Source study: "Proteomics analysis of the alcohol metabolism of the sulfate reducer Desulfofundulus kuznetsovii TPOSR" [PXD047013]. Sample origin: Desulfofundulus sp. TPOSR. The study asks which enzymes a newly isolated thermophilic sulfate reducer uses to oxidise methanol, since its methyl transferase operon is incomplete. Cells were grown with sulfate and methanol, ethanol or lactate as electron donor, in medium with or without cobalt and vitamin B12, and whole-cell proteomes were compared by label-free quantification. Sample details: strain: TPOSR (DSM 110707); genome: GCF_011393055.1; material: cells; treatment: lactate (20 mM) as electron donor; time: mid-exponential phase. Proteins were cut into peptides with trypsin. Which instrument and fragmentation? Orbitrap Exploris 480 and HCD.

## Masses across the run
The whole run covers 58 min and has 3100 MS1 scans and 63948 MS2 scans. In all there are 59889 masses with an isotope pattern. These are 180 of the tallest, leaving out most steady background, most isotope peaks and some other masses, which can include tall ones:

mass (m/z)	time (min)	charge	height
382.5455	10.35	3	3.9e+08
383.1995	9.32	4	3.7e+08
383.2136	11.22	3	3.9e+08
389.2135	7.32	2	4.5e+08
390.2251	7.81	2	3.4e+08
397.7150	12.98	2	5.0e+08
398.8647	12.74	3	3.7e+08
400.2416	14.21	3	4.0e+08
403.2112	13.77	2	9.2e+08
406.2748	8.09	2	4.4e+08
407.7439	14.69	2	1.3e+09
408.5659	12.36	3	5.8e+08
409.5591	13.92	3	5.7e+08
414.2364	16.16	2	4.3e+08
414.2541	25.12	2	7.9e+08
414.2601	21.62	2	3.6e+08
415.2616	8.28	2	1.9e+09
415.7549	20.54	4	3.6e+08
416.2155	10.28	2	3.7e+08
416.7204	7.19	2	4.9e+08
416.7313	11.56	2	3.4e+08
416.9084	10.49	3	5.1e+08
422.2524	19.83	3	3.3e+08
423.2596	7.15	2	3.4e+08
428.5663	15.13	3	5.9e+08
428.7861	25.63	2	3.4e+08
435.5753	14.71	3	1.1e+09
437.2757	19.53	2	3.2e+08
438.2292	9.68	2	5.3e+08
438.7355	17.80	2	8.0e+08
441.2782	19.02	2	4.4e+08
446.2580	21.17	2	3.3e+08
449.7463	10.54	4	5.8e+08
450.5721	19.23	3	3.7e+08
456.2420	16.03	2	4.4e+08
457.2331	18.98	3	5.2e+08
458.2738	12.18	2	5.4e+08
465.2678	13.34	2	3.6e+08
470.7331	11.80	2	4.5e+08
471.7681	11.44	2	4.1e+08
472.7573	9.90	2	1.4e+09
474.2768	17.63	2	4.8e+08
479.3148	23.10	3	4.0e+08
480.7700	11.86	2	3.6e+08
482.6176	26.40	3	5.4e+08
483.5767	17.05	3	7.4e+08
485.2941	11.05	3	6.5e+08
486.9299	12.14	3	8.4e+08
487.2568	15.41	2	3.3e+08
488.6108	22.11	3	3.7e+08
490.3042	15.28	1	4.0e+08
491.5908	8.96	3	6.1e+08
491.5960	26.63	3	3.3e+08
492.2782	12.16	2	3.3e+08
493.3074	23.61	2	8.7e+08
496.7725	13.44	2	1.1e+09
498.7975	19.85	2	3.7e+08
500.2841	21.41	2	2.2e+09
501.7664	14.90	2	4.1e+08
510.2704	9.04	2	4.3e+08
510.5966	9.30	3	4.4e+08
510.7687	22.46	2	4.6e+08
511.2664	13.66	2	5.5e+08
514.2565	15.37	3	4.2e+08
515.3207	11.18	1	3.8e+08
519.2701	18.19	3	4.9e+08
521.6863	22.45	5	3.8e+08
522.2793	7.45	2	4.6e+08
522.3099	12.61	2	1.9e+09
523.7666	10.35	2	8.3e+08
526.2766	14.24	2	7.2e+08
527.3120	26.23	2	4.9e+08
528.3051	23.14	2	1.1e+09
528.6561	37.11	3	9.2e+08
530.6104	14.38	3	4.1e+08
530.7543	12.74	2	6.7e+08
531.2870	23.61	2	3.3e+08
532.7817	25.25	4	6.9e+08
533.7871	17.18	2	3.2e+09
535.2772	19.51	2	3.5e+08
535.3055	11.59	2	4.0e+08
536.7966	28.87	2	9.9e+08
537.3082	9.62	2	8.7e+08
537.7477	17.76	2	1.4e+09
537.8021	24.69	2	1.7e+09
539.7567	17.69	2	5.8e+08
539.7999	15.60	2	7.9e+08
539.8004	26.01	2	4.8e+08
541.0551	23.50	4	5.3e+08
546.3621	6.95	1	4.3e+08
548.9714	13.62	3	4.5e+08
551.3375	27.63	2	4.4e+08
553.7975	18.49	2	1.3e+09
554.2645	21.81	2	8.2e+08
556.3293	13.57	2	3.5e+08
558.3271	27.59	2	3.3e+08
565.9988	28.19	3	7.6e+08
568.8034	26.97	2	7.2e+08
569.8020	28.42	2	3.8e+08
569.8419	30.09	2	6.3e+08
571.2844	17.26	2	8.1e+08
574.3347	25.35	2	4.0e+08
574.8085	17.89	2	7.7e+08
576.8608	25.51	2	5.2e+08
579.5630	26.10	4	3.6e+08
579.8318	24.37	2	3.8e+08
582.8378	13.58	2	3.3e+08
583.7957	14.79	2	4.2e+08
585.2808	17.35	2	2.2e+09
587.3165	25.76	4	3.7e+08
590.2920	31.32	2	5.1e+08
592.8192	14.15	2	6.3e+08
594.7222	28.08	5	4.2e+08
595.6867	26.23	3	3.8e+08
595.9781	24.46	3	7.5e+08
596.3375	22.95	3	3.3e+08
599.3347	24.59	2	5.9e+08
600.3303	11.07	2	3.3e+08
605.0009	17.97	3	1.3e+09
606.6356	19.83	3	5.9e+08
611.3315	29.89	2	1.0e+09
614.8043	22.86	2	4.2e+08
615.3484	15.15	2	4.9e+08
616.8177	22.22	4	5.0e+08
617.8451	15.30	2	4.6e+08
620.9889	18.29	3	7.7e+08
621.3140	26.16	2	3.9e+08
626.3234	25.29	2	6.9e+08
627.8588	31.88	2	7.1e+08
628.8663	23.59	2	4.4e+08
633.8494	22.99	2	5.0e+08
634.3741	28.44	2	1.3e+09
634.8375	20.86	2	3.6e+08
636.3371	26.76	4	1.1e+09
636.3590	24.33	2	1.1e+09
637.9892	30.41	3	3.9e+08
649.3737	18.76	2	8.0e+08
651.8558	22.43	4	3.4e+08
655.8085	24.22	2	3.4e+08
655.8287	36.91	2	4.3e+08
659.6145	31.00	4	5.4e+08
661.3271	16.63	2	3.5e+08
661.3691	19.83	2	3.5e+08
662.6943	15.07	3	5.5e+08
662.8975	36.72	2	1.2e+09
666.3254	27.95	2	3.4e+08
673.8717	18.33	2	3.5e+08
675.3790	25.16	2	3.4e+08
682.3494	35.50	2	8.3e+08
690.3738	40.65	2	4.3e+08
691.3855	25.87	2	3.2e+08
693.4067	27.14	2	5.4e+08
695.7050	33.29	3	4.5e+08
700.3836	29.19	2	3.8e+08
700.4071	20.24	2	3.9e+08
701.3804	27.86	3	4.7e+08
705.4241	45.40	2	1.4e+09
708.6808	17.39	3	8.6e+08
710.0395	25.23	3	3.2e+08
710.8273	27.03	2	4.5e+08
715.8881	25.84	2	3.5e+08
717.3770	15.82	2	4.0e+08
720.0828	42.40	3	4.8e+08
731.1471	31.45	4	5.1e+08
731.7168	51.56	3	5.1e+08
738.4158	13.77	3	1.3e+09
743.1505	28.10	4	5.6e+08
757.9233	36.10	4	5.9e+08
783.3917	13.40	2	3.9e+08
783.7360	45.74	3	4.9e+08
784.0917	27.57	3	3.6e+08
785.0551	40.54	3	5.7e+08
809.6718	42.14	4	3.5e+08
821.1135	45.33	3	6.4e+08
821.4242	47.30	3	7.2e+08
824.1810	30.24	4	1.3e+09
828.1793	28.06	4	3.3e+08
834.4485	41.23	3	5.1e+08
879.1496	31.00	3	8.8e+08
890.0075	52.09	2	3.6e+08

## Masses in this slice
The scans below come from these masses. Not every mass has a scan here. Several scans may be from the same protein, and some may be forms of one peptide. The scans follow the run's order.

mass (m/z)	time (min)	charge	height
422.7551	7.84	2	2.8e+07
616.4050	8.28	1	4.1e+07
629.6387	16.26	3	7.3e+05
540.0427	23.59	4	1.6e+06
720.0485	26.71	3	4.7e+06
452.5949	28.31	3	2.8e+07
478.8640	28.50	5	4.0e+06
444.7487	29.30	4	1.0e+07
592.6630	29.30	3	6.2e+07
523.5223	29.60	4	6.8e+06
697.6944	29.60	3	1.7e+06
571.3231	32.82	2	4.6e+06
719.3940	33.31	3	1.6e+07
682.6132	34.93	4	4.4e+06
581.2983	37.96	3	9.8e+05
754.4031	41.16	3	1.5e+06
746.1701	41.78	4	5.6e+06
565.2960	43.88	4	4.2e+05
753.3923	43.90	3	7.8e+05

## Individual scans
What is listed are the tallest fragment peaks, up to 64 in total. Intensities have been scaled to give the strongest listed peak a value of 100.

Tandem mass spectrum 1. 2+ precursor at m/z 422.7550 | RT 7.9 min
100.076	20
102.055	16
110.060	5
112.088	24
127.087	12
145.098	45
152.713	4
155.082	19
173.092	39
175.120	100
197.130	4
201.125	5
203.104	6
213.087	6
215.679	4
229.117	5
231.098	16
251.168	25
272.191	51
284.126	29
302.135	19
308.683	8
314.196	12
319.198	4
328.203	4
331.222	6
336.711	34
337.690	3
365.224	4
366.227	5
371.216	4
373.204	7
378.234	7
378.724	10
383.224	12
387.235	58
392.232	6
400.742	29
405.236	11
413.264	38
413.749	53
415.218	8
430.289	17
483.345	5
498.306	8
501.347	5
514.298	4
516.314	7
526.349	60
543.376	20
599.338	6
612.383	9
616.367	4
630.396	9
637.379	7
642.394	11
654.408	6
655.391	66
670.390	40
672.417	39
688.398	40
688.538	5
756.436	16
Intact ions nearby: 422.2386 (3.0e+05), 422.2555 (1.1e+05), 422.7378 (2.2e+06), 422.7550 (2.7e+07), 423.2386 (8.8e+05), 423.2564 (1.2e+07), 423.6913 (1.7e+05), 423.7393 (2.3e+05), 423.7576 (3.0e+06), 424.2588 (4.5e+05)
Explained peaks: 175.12 -> y1 | 655.39 -> y5-NH3 | 526.35 -> y4-NH3 | 387.24 -> y6++ | 413.75 -> precursor-H2O++ | 272.19 -> y4++ | 145.10 -> a2 | 670.39 -> b6 | 173.09 -> b2 | 672.42 -> y5 | 413.26 -> y3-NH3 | 336.71 -> y5++ | 284.13 -> b3-H2O | 112.09 -> imm. R-NH3 | 543.38 -> y4 | 155.08 -> b2-H2O | 302.14 -> b3 | 430.29 -> y3 | 231.10 -> internal TE | 102.06 -> imm. E | 756.44 -> y6-NH3 | 314.20 -> y2-NH3 | 642.39 -> a6 | 378.72 -> y6-NH3++ | 498.31 -> internal EIVR | 415.22 -> b4 | 378.23 -> y6-H2O++ | 331.22 -> y2 | 213.09 -> internal TE-H2O | 203.10 -> internal TE-CO | 654.41 -> y5-H2O | 328.20 -> y5-NH3++
ID: ATEIVRR [confident, 99%]

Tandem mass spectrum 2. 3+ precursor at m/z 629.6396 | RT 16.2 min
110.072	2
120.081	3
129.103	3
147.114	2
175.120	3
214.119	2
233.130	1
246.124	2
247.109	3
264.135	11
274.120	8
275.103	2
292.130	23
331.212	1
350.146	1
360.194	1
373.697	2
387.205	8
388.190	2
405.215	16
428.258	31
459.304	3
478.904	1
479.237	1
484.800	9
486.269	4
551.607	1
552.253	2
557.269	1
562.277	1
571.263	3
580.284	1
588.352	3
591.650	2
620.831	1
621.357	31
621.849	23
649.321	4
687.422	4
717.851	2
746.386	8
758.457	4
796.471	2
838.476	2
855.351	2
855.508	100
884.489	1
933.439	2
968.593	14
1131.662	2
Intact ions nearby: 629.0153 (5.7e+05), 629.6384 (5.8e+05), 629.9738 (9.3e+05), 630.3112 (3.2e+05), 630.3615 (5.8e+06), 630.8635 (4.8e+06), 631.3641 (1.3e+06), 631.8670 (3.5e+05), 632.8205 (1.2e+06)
Explained peaks: 746.39 -> y6 | 486.27 -> y4 | 175.12 -> y1 | 571.26 -> b11++ | 120.08 -> imm. F | 717.85 -> y13++ | 110.07 -> imm. H | 373.70 -> y6++ | 551.61 -> y15+++
ID: FSFAHGGKDGHPYPVDR [fairly confident, 90%]
Probably mixed in: QYIPAVEKGVR [z=2] - 292.13 -> b2 | 331.21 -> y3 | 405.22 -> b3 | 459.30 -> y4 | 588.35 -> y5 | 687.42 -> y6 | 758.46 -> y7 | 855.51 -> y8 | 968.59 -> y9 | 1131.66 -> y10

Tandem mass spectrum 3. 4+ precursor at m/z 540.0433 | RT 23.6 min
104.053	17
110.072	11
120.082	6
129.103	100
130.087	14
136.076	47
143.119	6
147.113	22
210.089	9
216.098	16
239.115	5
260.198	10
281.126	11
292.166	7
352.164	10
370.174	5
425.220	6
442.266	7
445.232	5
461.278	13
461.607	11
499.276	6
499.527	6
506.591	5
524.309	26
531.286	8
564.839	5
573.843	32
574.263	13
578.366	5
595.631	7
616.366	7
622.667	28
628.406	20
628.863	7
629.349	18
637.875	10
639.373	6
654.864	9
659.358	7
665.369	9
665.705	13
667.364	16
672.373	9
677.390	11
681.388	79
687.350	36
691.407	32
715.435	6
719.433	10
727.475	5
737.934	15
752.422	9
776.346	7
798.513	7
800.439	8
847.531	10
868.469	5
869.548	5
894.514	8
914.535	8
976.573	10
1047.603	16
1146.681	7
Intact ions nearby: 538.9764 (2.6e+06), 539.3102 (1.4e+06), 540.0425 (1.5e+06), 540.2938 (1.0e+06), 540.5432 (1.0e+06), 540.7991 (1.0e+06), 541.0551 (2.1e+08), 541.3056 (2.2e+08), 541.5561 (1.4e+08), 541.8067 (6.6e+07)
Explained peaks: 129.10 -> y1-H2O | 136.08 -> imm. Y | 691.41 -> y12++ | 622.67 -> y16+++ | 147.11 -> y1 | 104.05 -> imm. M | 130.09 -> y1-NH3 | 665.71 -> y17+++ M+1 | 461.28 -> y12+++ | 110.07 -> imm. H | 260.20 -> y2 | 665.37 -> y17+++ | 914.54 -> y8 | 776.35 -> b6 | 595.63 -> b15+++ | 292.17 -> b2 | 442.27 -> internal EIKA | 616.37 -> y5 | 499.53 -> y17++++ M+1 | 715.44 -> y6 | 499.28 -> y17++++ | 578.37 -> y10++
ID: YKMDTHPEIKAQVNEILK [confident, 99%]

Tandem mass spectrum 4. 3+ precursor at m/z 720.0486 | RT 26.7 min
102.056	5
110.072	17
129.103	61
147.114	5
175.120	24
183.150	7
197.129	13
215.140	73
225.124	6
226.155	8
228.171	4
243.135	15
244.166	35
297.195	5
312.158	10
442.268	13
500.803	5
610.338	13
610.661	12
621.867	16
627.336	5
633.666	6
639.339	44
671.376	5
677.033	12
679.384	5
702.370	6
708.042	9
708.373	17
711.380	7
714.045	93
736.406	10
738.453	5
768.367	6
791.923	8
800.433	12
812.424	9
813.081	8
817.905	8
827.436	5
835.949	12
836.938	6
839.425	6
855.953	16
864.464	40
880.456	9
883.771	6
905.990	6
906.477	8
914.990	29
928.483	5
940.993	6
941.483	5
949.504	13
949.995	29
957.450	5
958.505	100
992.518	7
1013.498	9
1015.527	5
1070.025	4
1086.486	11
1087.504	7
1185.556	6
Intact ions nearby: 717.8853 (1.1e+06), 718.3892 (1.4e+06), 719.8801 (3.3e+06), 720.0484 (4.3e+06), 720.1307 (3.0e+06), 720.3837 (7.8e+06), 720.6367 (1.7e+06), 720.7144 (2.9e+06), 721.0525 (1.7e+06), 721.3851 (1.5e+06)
Explained peaks: 958.51 -> y17++ | 714.05 -> precursor-H2O+++ | 215.14 -> a2 | 639.34 -> y17+++ | 864.46 -> y15++ | 914.99 -> y16++ | 950.00 -> y17-NH3++ | 175.12 -> y1 | 621.87 -> y10++ | 855.95 -> y15-NH3++ | 243.14 -> b2 | 949.50 -> y17-H2O++ | 800.43 -> y13++ | 677.03 -> y18+++ | 835.95 -> y14++ | 736.41 -> y12++ | 312.16 -> b3-H2O | 791.92 -> y13-NH3++ | 906.48 -> y16-NH3++ | 992.52 -> b18++ | 225.12 -> b2-H2O | 905.99 -> y16-H2O++ | 679.38 -> y11++ | 827.44 -> y14-NH3++ | 102.06 -> a1 | 500.80 -> y8++
ID: EISTGAQNDLERATEIVRR [confident, 99%]
Probably mixed in: KVVDPAKIDYLVVNHVEMDHSGSVPK [z=4] - 147.11 -> y1 | 228.17 -> b2 | 244.17 -> y2 | 442.27 -> b4 | 711.38 -> y7 | 738.45 -> b7 | 957.45 -> y9 | 1086.49 -> y10 | 1185.56 -> y11

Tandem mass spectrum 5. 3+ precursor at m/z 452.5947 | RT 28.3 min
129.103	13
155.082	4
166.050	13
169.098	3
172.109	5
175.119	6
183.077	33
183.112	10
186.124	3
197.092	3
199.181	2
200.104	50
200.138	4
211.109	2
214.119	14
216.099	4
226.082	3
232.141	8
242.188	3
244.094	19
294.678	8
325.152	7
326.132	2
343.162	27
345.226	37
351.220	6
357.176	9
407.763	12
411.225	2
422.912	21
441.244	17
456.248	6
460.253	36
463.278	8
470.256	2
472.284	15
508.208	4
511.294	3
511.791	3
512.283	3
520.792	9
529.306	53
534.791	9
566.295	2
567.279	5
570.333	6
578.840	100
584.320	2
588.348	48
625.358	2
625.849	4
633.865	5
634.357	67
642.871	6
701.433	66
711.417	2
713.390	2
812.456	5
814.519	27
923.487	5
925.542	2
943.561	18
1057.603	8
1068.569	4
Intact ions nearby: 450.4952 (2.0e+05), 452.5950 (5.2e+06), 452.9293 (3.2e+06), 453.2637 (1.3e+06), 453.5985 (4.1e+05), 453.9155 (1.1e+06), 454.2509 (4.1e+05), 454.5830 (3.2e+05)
Explained peaks: 578.84 -> y10++ | 634.36 -> y11-NH3++ | 701.43 -> y6 | 529.31 -> y9++ | 200.10 -> b2 | 588.35 -> y5 | 345.23 -> y3 | 460.25 -> y4 | 183.08 -> b2-NH3 | 343.16 -> internal VNE | 814.52 -> y7 | 244.09 -> internal NE | 943.56 -> y8 | 472.28 -> y8++ | 214.12 -> internal VN | 407.76 -> y7++ | 520.79 -> y9-NH3++ | 357.18 -> internal NEI | 463.28 -> y8-H2O++ | 1057.60 -> y9 | 294.68 -> y5++ | 232.14 -> y2 | 325.15 -> internal VNE-H2O | 351.22 -> y6++ | 456.25 -> internal VNEI | 175.12 -> y1 | 642.87 -> y11++ | 570.33 -> y5-H2O | 633.87 -> y11-H2O++ | 172.11 -> a2 | 216.10 -> internal NE-CO | 226.08 -> internal NE-H2O | 242.19 -> internal LK | 186.12 -> internal VN-CO | 925.54 -> y8-H2O
ID: AQVNEILKDIGR [confident, 99%]

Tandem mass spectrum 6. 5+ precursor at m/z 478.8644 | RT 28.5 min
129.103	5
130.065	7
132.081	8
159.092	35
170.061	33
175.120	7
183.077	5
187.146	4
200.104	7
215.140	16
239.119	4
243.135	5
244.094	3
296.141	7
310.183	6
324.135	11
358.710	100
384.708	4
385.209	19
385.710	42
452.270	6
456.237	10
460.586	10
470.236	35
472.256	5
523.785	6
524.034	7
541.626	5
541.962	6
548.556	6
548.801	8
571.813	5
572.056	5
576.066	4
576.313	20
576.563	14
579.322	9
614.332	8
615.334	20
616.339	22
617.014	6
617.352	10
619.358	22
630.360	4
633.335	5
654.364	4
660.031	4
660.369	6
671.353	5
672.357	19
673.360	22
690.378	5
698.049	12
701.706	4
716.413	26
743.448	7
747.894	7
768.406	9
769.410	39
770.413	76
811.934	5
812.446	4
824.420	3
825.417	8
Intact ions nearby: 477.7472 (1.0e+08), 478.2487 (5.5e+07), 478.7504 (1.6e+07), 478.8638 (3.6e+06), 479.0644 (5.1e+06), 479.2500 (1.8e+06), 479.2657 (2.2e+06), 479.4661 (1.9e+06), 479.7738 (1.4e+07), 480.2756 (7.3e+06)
Compared with scan 5, the neutral mass is about 1034.52 Da heavier. Shared peaks include scan 5's b2 and y1. Moved by the same mass, divided by the ion's charge: that scan's y5++ to 811.93 (y14++ here).
Explained peaks: 576.31 -> y5 | 698.05 -> y18+++ | 617.35 -> y16+++ M+1 | 460.59 -> y12+++ | 579.32 -> y15+++ | 747.89 -> y13++ | 200.10 -> b2 | 175.12 -> y1 | 617.01 -> y16+++ | 660.37 -> y17+++ M+1 | 541.96 -> y14+++ M+1 | 633.34 -> y6 | 183.08 -> b2-NH3 | 811.93 -> y14++ | 690.38 -> y12++ | 541.63 -> y14+++ | 660.03 -> y17+++
ID: AQVNEILKDIGREYKGTSNVR [fairly confident, 90%]

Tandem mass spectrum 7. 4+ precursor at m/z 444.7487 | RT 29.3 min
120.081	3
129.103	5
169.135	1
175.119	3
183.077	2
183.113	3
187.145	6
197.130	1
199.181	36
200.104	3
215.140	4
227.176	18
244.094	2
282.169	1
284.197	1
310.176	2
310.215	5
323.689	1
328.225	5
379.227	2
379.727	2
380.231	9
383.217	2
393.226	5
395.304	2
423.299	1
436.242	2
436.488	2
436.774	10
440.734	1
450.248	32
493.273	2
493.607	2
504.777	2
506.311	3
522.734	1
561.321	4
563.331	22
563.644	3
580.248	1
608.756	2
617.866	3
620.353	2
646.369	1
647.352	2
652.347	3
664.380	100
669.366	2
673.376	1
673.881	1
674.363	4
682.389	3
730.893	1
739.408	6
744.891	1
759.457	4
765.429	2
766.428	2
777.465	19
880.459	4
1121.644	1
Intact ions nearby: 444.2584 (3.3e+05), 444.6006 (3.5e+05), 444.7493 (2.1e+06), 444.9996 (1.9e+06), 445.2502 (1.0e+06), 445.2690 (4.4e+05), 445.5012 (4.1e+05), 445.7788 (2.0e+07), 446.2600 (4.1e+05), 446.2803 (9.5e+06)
Against scan 5, the neutral mass is about 420.20 Da heavier. Recurring here: that scan's b2. Moved by the same mass, divided by the ion's charge: scan 5's y2 to 652.35 (y5 here), y3 to 765.43 (y6 here), y4 to 880.46 (y7 here), y5++ to 504.78 (y8++ here), y6 to 1121.64 (y9 here).
Explained peaks: 739.41 -> y12++ | 129.10 -> y1-H2O | 561.32 -> y9++ | 880.46 -> y7 | 200.10 -> b2 | 682.39 -> y11++ | 617.87 -> y10++ | 652.35 -> y5 | 504.78 -> y8++ | 183.08 -> b2-NH3 | 383.22 -> y6++ | 493.61 -> y12+++ M+1 | 310.18 -> y2 | 493.27 -> y12+++ | 765.43 -> y6 | 673.88 -> y11-NH3++ | 440.73 -> y7++ | 673.38 -> y11-H2O++ | 730.89 -> y12-NH3++ | 1121.64 -> y9
ID: AQVNEILKDIGREYK [fairly confident, 90%]

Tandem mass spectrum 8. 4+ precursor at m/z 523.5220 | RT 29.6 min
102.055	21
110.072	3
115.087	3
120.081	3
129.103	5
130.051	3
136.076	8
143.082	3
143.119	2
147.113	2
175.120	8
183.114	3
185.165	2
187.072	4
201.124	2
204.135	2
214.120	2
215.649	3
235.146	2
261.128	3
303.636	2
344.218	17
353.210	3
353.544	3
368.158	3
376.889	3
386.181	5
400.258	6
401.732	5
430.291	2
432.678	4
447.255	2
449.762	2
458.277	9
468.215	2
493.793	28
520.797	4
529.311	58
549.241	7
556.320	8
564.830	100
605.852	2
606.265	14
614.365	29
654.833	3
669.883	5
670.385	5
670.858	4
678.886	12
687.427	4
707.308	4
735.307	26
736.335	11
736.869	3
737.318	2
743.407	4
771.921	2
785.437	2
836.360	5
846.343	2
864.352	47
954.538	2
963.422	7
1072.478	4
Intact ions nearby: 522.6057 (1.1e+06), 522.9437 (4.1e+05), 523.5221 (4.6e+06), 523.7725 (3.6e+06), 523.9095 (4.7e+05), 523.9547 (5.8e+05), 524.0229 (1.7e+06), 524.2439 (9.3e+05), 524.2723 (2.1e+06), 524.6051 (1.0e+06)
Explained peaks: 564.83 -> y10++ | 529.31 -> y9++ | 864.35 -> b7 | 614.37 -> y11++ | 493.79 -> y8++ | 735.31 -> b6 | 102.06 -> imm. E | 344.22 -> y5++ | 606.27 -> b5 | 678.89 -> y12++ | 458.28 -> y7++ | 136.08 -> imm. Y | 175.12 -> y1 | 556.32 -> y10-NH3++ | 963.42 -> b8 | 549.24 -> b4 | 670.39 -> y12-H2O++ M+1 | 836.36 -> a7 | 669.88 -> y12-H2O++ | 386.18 -> b3 | 401.73 -> y6++ | 432.68 -> b7++ | 687.43 -> y5 | 743.41 -> y13++ | 520.80 -> y9-NH3++ | 187.07 -> internal GE | 353.54 -> y9+++ M+1 | 353.21 -> y9+++ | 143.08 -> internal AA | 376.89 -> y10+++ | 115.09 -> internal AA-CO | 215.65 -> y3++ | 368.16 -> b6++ | 785.44 -> y6-NH3 | 449.76 -> y7-NH3++ | 430.29 -> y3 | 214.12 -> internal AAA | 605.85 -> y11-NH3++ | 846.34 -> b7-H2O | 771.92 -> y14++ | 303.64 -> b5++
ID: DRNYGEEVAAAIDKEVRR [confident, 99%]

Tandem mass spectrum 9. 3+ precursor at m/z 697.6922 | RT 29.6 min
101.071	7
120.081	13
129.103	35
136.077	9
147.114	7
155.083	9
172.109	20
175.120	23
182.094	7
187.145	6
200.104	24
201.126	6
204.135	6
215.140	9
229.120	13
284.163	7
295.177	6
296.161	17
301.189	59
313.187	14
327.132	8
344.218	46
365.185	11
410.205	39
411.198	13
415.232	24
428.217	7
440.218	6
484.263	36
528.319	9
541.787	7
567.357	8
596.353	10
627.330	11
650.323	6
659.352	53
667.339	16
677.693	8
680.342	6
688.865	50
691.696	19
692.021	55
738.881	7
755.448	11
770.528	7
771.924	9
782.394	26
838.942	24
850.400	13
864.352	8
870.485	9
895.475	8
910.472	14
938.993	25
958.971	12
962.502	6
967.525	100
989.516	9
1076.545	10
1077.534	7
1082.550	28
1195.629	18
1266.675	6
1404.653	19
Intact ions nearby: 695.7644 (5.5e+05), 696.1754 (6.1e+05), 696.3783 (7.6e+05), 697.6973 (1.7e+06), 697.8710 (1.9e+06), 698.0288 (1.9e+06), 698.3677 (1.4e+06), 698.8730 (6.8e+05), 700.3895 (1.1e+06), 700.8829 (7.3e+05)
Same neutral mass as scan 8, at another charge and at about the same time. The peaks in common include scan 8's b7, y1, y5++ and y14++.
Explained peaks: 692.02 -> precursor-NH3+++ | 659.35 -> y17+++ | 344.22 -> y5++ | 175.12 -> y1 | 691.70 -> precursor-H2O+++ | 1404.65 -> b13 | 910.47 -> y16++ | 771.92 -> y14++ | 136.08 -> imm. Y | 864.35 -> b7
ID: DRNYGEEVAAAIDKEVRR [fairly confident, 90%]
Probably mixed in: QALDPDNLLNPGK [z=2] - 147.11 -> y1 | 200.10 -> b2 | 204.14 -> y2 | 301.19 -> y3 | 313.19 -> b3 | 415.23 -> y4 | 428.22 -> b4 | 528.32 -> y5 | 755.45 -> y7 | 967.53 -> y9 | 1082.55 -> y10 | 1195.63 -> y11 | 1266.68 -> y12

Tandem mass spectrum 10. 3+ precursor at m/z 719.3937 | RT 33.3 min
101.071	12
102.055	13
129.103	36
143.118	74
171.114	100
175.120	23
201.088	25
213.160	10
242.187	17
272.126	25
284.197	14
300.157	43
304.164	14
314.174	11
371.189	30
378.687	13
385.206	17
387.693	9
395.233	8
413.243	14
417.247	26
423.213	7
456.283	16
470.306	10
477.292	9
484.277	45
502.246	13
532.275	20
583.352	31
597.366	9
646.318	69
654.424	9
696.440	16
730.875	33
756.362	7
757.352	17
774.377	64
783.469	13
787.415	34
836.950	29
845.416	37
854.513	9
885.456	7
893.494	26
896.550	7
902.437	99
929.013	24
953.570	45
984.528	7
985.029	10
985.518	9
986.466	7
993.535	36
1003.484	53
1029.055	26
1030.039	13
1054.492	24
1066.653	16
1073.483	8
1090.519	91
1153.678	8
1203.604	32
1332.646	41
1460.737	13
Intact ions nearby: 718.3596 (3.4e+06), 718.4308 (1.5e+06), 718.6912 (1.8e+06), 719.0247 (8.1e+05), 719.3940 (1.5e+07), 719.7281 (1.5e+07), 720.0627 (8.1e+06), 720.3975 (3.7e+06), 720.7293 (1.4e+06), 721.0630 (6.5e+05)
Explained peaks: 171.11 -> b2 | 902.44 -> y8 | 1090.52 -> y10 | 143.12 -> a2 | 646.32 -> y5 | 774.38 -> y6 | 1003.48 -> y9 | 953.57 -> b9 | 484.28 -> b5 | 300.16 -> b3 | 1332.65 -> y12 | 845.42 -> y7 | 993.54 -> y18++ | 787.42 -> y14++ | 730.88 -> y13++ | 1203.60 -> y11 | 583.35 -> b6 | 836.95 -> y15++ | 893.49 -> y16++ | 1029.06 -> y19++ | 417.25 -> y3 | 201.09 -> internal AE | 272.13 -> internal AEA | 929.01 -> y17++ | 175.12 -> y1 | 532.28 -> y4 | 757.35 -> y6-NH3 | 242.19 -> internal LK | 456.28 -> a5 | 1066.65 -> b10 | 284.20 -> internal ALV | 413.24 -> internal EALV | 304.16 -> y2 | 502.25 -> y9++ | 1460.74 -> y13 | 102.06 -> imm. E | 378.69 -> y6-H2O++ | 101.07 -> imm. Q | 314.17 -> internal EAL | 985.03 -> y18-NH3++ | 213.16 -> internal LV | 387.69 -> y6++ | 477.29 -> b9++ | 1073.48 -> y10-NH3 | 1153.68 -> b11 | 984.53 -> y18-H2O++ | 423.21 -> y7++ | 756.36 -> y6-H2O | 986.47 -> y9-NH3
ID: VAEALVLKEISTGAQNDLER [confident, 99%]

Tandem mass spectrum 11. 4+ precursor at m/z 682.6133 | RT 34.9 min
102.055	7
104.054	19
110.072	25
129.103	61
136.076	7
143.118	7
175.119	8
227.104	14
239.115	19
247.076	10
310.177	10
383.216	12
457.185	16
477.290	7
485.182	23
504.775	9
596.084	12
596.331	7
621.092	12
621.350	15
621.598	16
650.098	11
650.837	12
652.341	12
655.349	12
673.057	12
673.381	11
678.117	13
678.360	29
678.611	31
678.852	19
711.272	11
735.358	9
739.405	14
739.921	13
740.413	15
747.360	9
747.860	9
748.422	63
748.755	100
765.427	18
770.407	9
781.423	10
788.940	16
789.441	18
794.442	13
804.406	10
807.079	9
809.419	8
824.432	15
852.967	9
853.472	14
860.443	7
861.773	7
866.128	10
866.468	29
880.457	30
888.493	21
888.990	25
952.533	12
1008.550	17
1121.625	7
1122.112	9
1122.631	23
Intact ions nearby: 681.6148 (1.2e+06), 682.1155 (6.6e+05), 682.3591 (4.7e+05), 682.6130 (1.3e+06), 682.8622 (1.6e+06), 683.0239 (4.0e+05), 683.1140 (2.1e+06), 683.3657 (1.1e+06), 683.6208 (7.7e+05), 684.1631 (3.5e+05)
Compared with scan 7, the neutral mass is about 951.46 Da heavier. Recurring here: that scan's y2, y5, y6, y6++, y7, y8++, y9 and y12++.
Explained peaks: 748.76 -> y19+++ M+1 | 748.42 -> y19+++ | 129.10 -> y1-H2O | 678.61 -> precursor-NH3++++ M+1 | 880.46 -> y7 | 678.36 -> precursor-NH3++++ | 866.47 -> y22+++ M+1 | 110.07 -> imm. H | 888.99 -> y15++ M+1 | 485.18 -> b4 | 888.49 -> y15++ | 239.12 -> internal TH | 104.05 -> imm. M | 765.43 -> y6 | 789.44 -> y13++ M+1 | 1008.55 -> y8 | 788.94 -> y13++ | 457.19 -> a4 | 227.10 -> internal PE | 739.41 -> y12++ | 853.47 -> y14++ M+1 | 678.12 -> precursor-H2O++++ | 621.09 -> y21++++ | 383.22 -> y6++ | 652.34 -> y5 | 952.53 -> y16++ | 673.06 -> y17+++ | 711.27 -> b6 | 673.38 -> y11-H2O++ | 866.13 -> y22+++ | 310.18 -> y2 | 247.08 -> b2 | 504.78 -> y8++ | 852.97 -> y14++ | 747.86 -> b13++ M+1 | 1122.11 -> y19++ | 747.36 -> b13++ | 136.08 -> imm. Y | 860.44 -> b15++ | 1121.63 -> y9 | 102.06 -> imm. E
ID: MDTHPEIKAQVNEILKDIGREYK [confident, 99%]

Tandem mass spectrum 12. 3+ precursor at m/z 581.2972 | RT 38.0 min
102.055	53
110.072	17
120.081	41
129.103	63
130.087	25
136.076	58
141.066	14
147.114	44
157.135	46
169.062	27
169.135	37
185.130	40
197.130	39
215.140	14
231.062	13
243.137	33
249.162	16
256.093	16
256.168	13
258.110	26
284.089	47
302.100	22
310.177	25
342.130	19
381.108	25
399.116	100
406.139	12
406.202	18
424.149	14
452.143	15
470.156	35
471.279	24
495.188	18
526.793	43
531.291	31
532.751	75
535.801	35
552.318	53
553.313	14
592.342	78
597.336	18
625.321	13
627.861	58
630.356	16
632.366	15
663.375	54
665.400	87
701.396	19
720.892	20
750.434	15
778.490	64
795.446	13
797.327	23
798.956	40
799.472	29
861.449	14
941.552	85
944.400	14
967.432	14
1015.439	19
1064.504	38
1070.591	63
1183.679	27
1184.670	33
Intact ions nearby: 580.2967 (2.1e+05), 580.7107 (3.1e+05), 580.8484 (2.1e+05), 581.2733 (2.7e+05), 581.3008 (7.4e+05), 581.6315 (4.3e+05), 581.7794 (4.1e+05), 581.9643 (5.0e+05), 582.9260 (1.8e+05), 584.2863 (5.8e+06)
Explained peaks: 399.12 -> b4-H2O | 665.40 -> y5 | 941.55 -> y7 | 592.34 -> y9++ | 778.49 -> y6 | 1070.59 -> y8 | 129.10 -> y1-H2O | 136.08 -> imm. Y | 627.86 -> y10++ | 663.38 -> y11++ | 102.06 -> a1 | 552.32 -> y4 | 284.09 -> b3-H2O | 157.14 -> internal AL-CO | 147.11 -> y1 | 526.79 -> y8-H2O++ | 185.13 -> internal AL | 470.16 -> b5-H2O | 535.80 -> y8++ | 243.14 -> internal LE | 1183.68 -> y9 | 169.06 -> b2-H2O | 258.11 -> internal DAA | 130.09 -> y1-NH3 | 310.18 -> y2 | 471.28 -> y7++ | 302.10 -> b3 | 720.89 -> y12++ | 406.20 -> internal LEY | 215.14 -> internal LE-CO | 231.06 -> internal DD | 256.17 -> internal AAL
ID: EGDDAALEYLINKYK [confident, 99%]

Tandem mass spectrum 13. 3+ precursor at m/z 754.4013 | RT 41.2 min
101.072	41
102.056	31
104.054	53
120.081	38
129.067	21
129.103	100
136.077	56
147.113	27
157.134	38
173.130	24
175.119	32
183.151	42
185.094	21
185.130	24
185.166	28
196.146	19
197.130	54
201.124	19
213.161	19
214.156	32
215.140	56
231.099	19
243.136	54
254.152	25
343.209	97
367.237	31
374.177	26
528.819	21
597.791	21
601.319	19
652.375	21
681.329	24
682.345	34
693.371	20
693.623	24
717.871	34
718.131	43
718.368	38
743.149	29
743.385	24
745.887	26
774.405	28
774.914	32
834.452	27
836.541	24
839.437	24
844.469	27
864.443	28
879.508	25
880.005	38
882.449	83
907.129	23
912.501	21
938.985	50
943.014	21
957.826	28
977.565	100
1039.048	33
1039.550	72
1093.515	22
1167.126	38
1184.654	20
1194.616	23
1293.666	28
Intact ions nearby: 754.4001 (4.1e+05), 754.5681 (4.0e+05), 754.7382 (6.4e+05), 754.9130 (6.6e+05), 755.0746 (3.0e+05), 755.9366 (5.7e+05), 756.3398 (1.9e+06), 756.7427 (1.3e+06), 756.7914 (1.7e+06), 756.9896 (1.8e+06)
Explained peaks: 343.21 -> y3 | 882.45 -> y16++ | 1039.55 -> y19++ M+1 | 136.08 -> imm. Y | 938.99 -> y17++ | 120.08 -> imm. F | 718.37 -> y13++ M+1 | 157.13 -> a2 | 682.35 -> y12++ | 717.87 -> y13++ | 1039.05 -> y19++ | 175.12 -> y1 | 774.91 -> y14++ M+1 | 367.24 -> b4-H2O | 102.06 -> imm. E | 774.41 -> y14++ | 254.15 -> b3-H2O | 185.13 -> b2
ID: ALSLLSELAYGTPPSFRDPAR [fairly confident, 90%]

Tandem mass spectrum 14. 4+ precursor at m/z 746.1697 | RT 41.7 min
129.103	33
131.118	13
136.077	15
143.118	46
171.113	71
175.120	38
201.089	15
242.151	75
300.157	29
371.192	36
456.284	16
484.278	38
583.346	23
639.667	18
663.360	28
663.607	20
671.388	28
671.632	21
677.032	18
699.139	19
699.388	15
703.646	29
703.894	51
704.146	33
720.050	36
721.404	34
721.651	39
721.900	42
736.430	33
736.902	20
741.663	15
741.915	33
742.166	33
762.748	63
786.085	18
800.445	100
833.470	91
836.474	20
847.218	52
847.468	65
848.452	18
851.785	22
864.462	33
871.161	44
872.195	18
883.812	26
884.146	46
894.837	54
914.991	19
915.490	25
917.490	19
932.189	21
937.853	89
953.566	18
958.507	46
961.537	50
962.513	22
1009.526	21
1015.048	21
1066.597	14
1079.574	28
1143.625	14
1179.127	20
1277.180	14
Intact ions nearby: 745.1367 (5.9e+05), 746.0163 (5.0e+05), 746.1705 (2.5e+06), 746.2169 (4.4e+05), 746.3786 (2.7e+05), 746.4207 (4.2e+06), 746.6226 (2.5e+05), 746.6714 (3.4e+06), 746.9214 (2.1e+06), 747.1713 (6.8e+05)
Relative to scan 4, this peptide measures about 823.53 Da heavier. Shared peaks include that scan's y1, y13++, y15++, y16++, y17++ and y18+++.
Explained peaks: 800.45 -> y13++ | 833.47 -> y22+++ | 937.85 -> y25+++ | 171.11 -> b2 | 762.75 -> y20+++ | 894.84 -> y24+++ | 703.89 -> y25++++ M+1 | 961.54 -> y26+++ | 958.51 -> y17++ | 143.12 -> a2 | 871.16 -> y23+++ | 721.90 -> y26++++ M+2 | 721.65 -> y26++++ M+1 | 175.12 -> y1 | 484.28 -> b5 | 720.05 -> y19+++ | 371.19 -> b4 | 721.40 -> y26++++ | 704.15 -> y25++++ M+2 | 742.17 -> precursor-NH3++++ M+1 | 741.92 -> precursor-NH3++++ | 864.46 -> y15++ | 300.16 -> b3 | 703.65 -> y25++++ | 1079.57 -> y19++ | 915.49 -> y16++ M+1 | 583.35 -> b6 | 1015.05 -> y18++ | 914.99 -> y16++ | 953.57 -> b9 | 677.03 -> y18+++ | 456.28 -> a5 | 741.66 -> precursor-H2O++++ | 201.09 -> internal AE | 1143.63 -> y20++
ID: VAEALVLKEISTGAQNDLERATEIVRR [confident, 99%]

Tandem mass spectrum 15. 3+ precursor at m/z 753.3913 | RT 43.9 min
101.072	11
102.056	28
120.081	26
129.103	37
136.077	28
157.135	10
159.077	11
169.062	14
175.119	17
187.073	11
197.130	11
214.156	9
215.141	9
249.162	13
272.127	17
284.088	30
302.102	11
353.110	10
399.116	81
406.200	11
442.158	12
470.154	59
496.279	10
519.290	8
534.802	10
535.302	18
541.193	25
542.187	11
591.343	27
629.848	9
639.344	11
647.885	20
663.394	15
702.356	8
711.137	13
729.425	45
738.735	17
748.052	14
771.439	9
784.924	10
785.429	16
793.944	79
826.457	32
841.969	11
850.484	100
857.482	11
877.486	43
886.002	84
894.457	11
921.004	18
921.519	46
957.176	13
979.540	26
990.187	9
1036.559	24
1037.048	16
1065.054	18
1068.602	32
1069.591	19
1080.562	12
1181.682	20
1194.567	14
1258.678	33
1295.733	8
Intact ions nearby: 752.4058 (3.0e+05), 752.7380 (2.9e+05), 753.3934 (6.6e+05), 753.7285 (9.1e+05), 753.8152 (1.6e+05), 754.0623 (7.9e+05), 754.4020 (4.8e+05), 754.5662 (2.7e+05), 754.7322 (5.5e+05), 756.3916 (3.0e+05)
Relative to scan 12, this peptide measures about 516.28 Da heavier. Shared peaks include that scan's b3. Moved by the same mass, divided by the ion's charge: that scan's y1 to 663.39 (y5 here), y2 to 826.46 (y6 here), y4 to 1068.60 (y8 here), y5 to 1181.68 (y9 here), y7++ to 729.43 (y11++ here).
Explained peaks: 850.48 -> y13++ | 886.00 -> y14++ | 399.12 -> b4-H2O | 793.94 -> y12++ | 470.15 -> b5-H2O | 921.52 -> y15++ | 729.43 -> y11++ | 877.49 -> y14-NH3++ | 826.46 -> y6 | 1068.60 -> y8 | 284.09 -> b3-H2O | 136.08 -> imm. Y | 102.06 -> a1 | 591.34 -> y9++ | 120.08 -> imm. F | 541.19 -> b6-H2O | 1036.56 -> y17++ | 647.89 -> y10++ | 1181.68 -> y9 | 535.30 -> y4 | 1065.05 -> y18++ | 175.12 -> y1 | 785.43 -> y12-NH3++ | 663.39 -> y5 | 169.06 -> b2-H2O | 187.07 -> b2 | 302.10 -> b3 | 841.97 -> y13-NH3++ | 406.20 -> internal LEY | 159.08 -> a2 | 784.92 -> y12-H2O++ | 534.80 -> y8++ | 519.29 -> internal INKY
ID: EGDDAALEYLINKYKNFVR [confident, 99%]

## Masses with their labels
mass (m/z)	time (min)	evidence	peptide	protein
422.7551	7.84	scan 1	ATEIVRR	ftsH
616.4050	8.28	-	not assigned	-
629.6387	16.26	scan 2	FSFAHGGKDGHPYPVDR	DUF763 domain-containing protein (A0A1M6G6A5)
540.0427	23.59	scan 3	YKMDTHPEIKAQVNEILK	Heterodisulfide reductase subunit B (A0A1M6DMQ0)
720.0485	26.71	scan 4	EISTGAQNDLERATEIVRR	ftsH
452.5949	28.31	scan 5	AQVNEILKDIGR	Heterodisulfide reductase subunit B (A0A1M6DMQ0)
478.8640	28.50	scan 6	AQVNEILKDIGREYKGTSNVR	Heterodisulfide reductase subunit B (A0A1M6DMQ0)
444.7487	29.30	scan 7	AQVNEILKDIGREYK	Heterodisulfide reductase subunit B (A0A1M6DMQ0)
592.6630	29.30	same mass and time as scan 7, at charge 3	AQVNEILKDIGREYK	Heterodisulfide reductase subunit B (A0A1M6DMQ0)
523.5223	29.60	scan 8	DRNYGEEVAAAIDKEVRR	ftsH
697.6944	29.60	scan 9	DRNYGEEVAAAIDKEVRR	ftsH
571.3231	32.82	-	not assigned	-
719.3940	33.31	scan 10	VAEALVLKEISTGAQNDLER	ftsH
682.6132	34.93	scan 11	MDTHPEIKAQVNEILKDIGREYK	Heterodisulfide reductase subunit B (A0A1M6DMQ0)
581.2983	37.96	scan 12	EGDDAALEYLINKYK	RNA polymerase, sigma 30 subunit, SigH (A0A1M6G3L6)
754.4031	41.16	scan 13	ALSLLSELAYGTPPSFRDPAR	DUF763 domain-containing protein (A0A1M6G6A5)
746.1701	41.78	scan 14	VAEALVLKEISTGAQNDLERATEIVRR	ftsH
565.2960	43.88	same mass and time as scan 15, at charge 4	EGDDAALEYLINKYKNFVR	RNA polymerase, sigma 30 subunit, SigH (A0A1M6G3L6)
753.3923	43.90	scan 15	EGDDAALEYLINKYKNFVR	RNA polymerase, sigma 30 subunit, SigH (A0A1M6G3L6)

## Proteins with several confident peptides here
- Scans 1, 4, 8, 9, 10 and 14: 5 peptides of ATP-dependent zinc metalloprotease FtsH (ftsH, A0A1M6DXY9, Desulfofundulus thermosubterraneus). These scans cover residues 481-507 and 539-556 of its 610 residues.
- Scans 2 and 13: 2 peptides of DUF763 domain-containing protein (SAMN02745219_01646, A0A1M6G6A5, Desulfofundulus thermosubterraneus). These scans cover residues 287-324 of its 363 residues.
- Scans 3, 5, 6, 7 and 11: 5 peptides of Heterodisulfide reductase subunit B (SAMN02745219_00973, A0A1M6DMQ0, Desulfofundulus thermosubterraneus). These scans cover residues 90-120 of its 296 residues.
- Scans 12 and 15: 2 peptides of RNA polymerase, sigma 30 subunit, SigH (SAMN02745219_01614, A0A1M6G3L6, Desulfofundulus thermosubterraneus). These scans cover residues 27-45 of its 214 residues.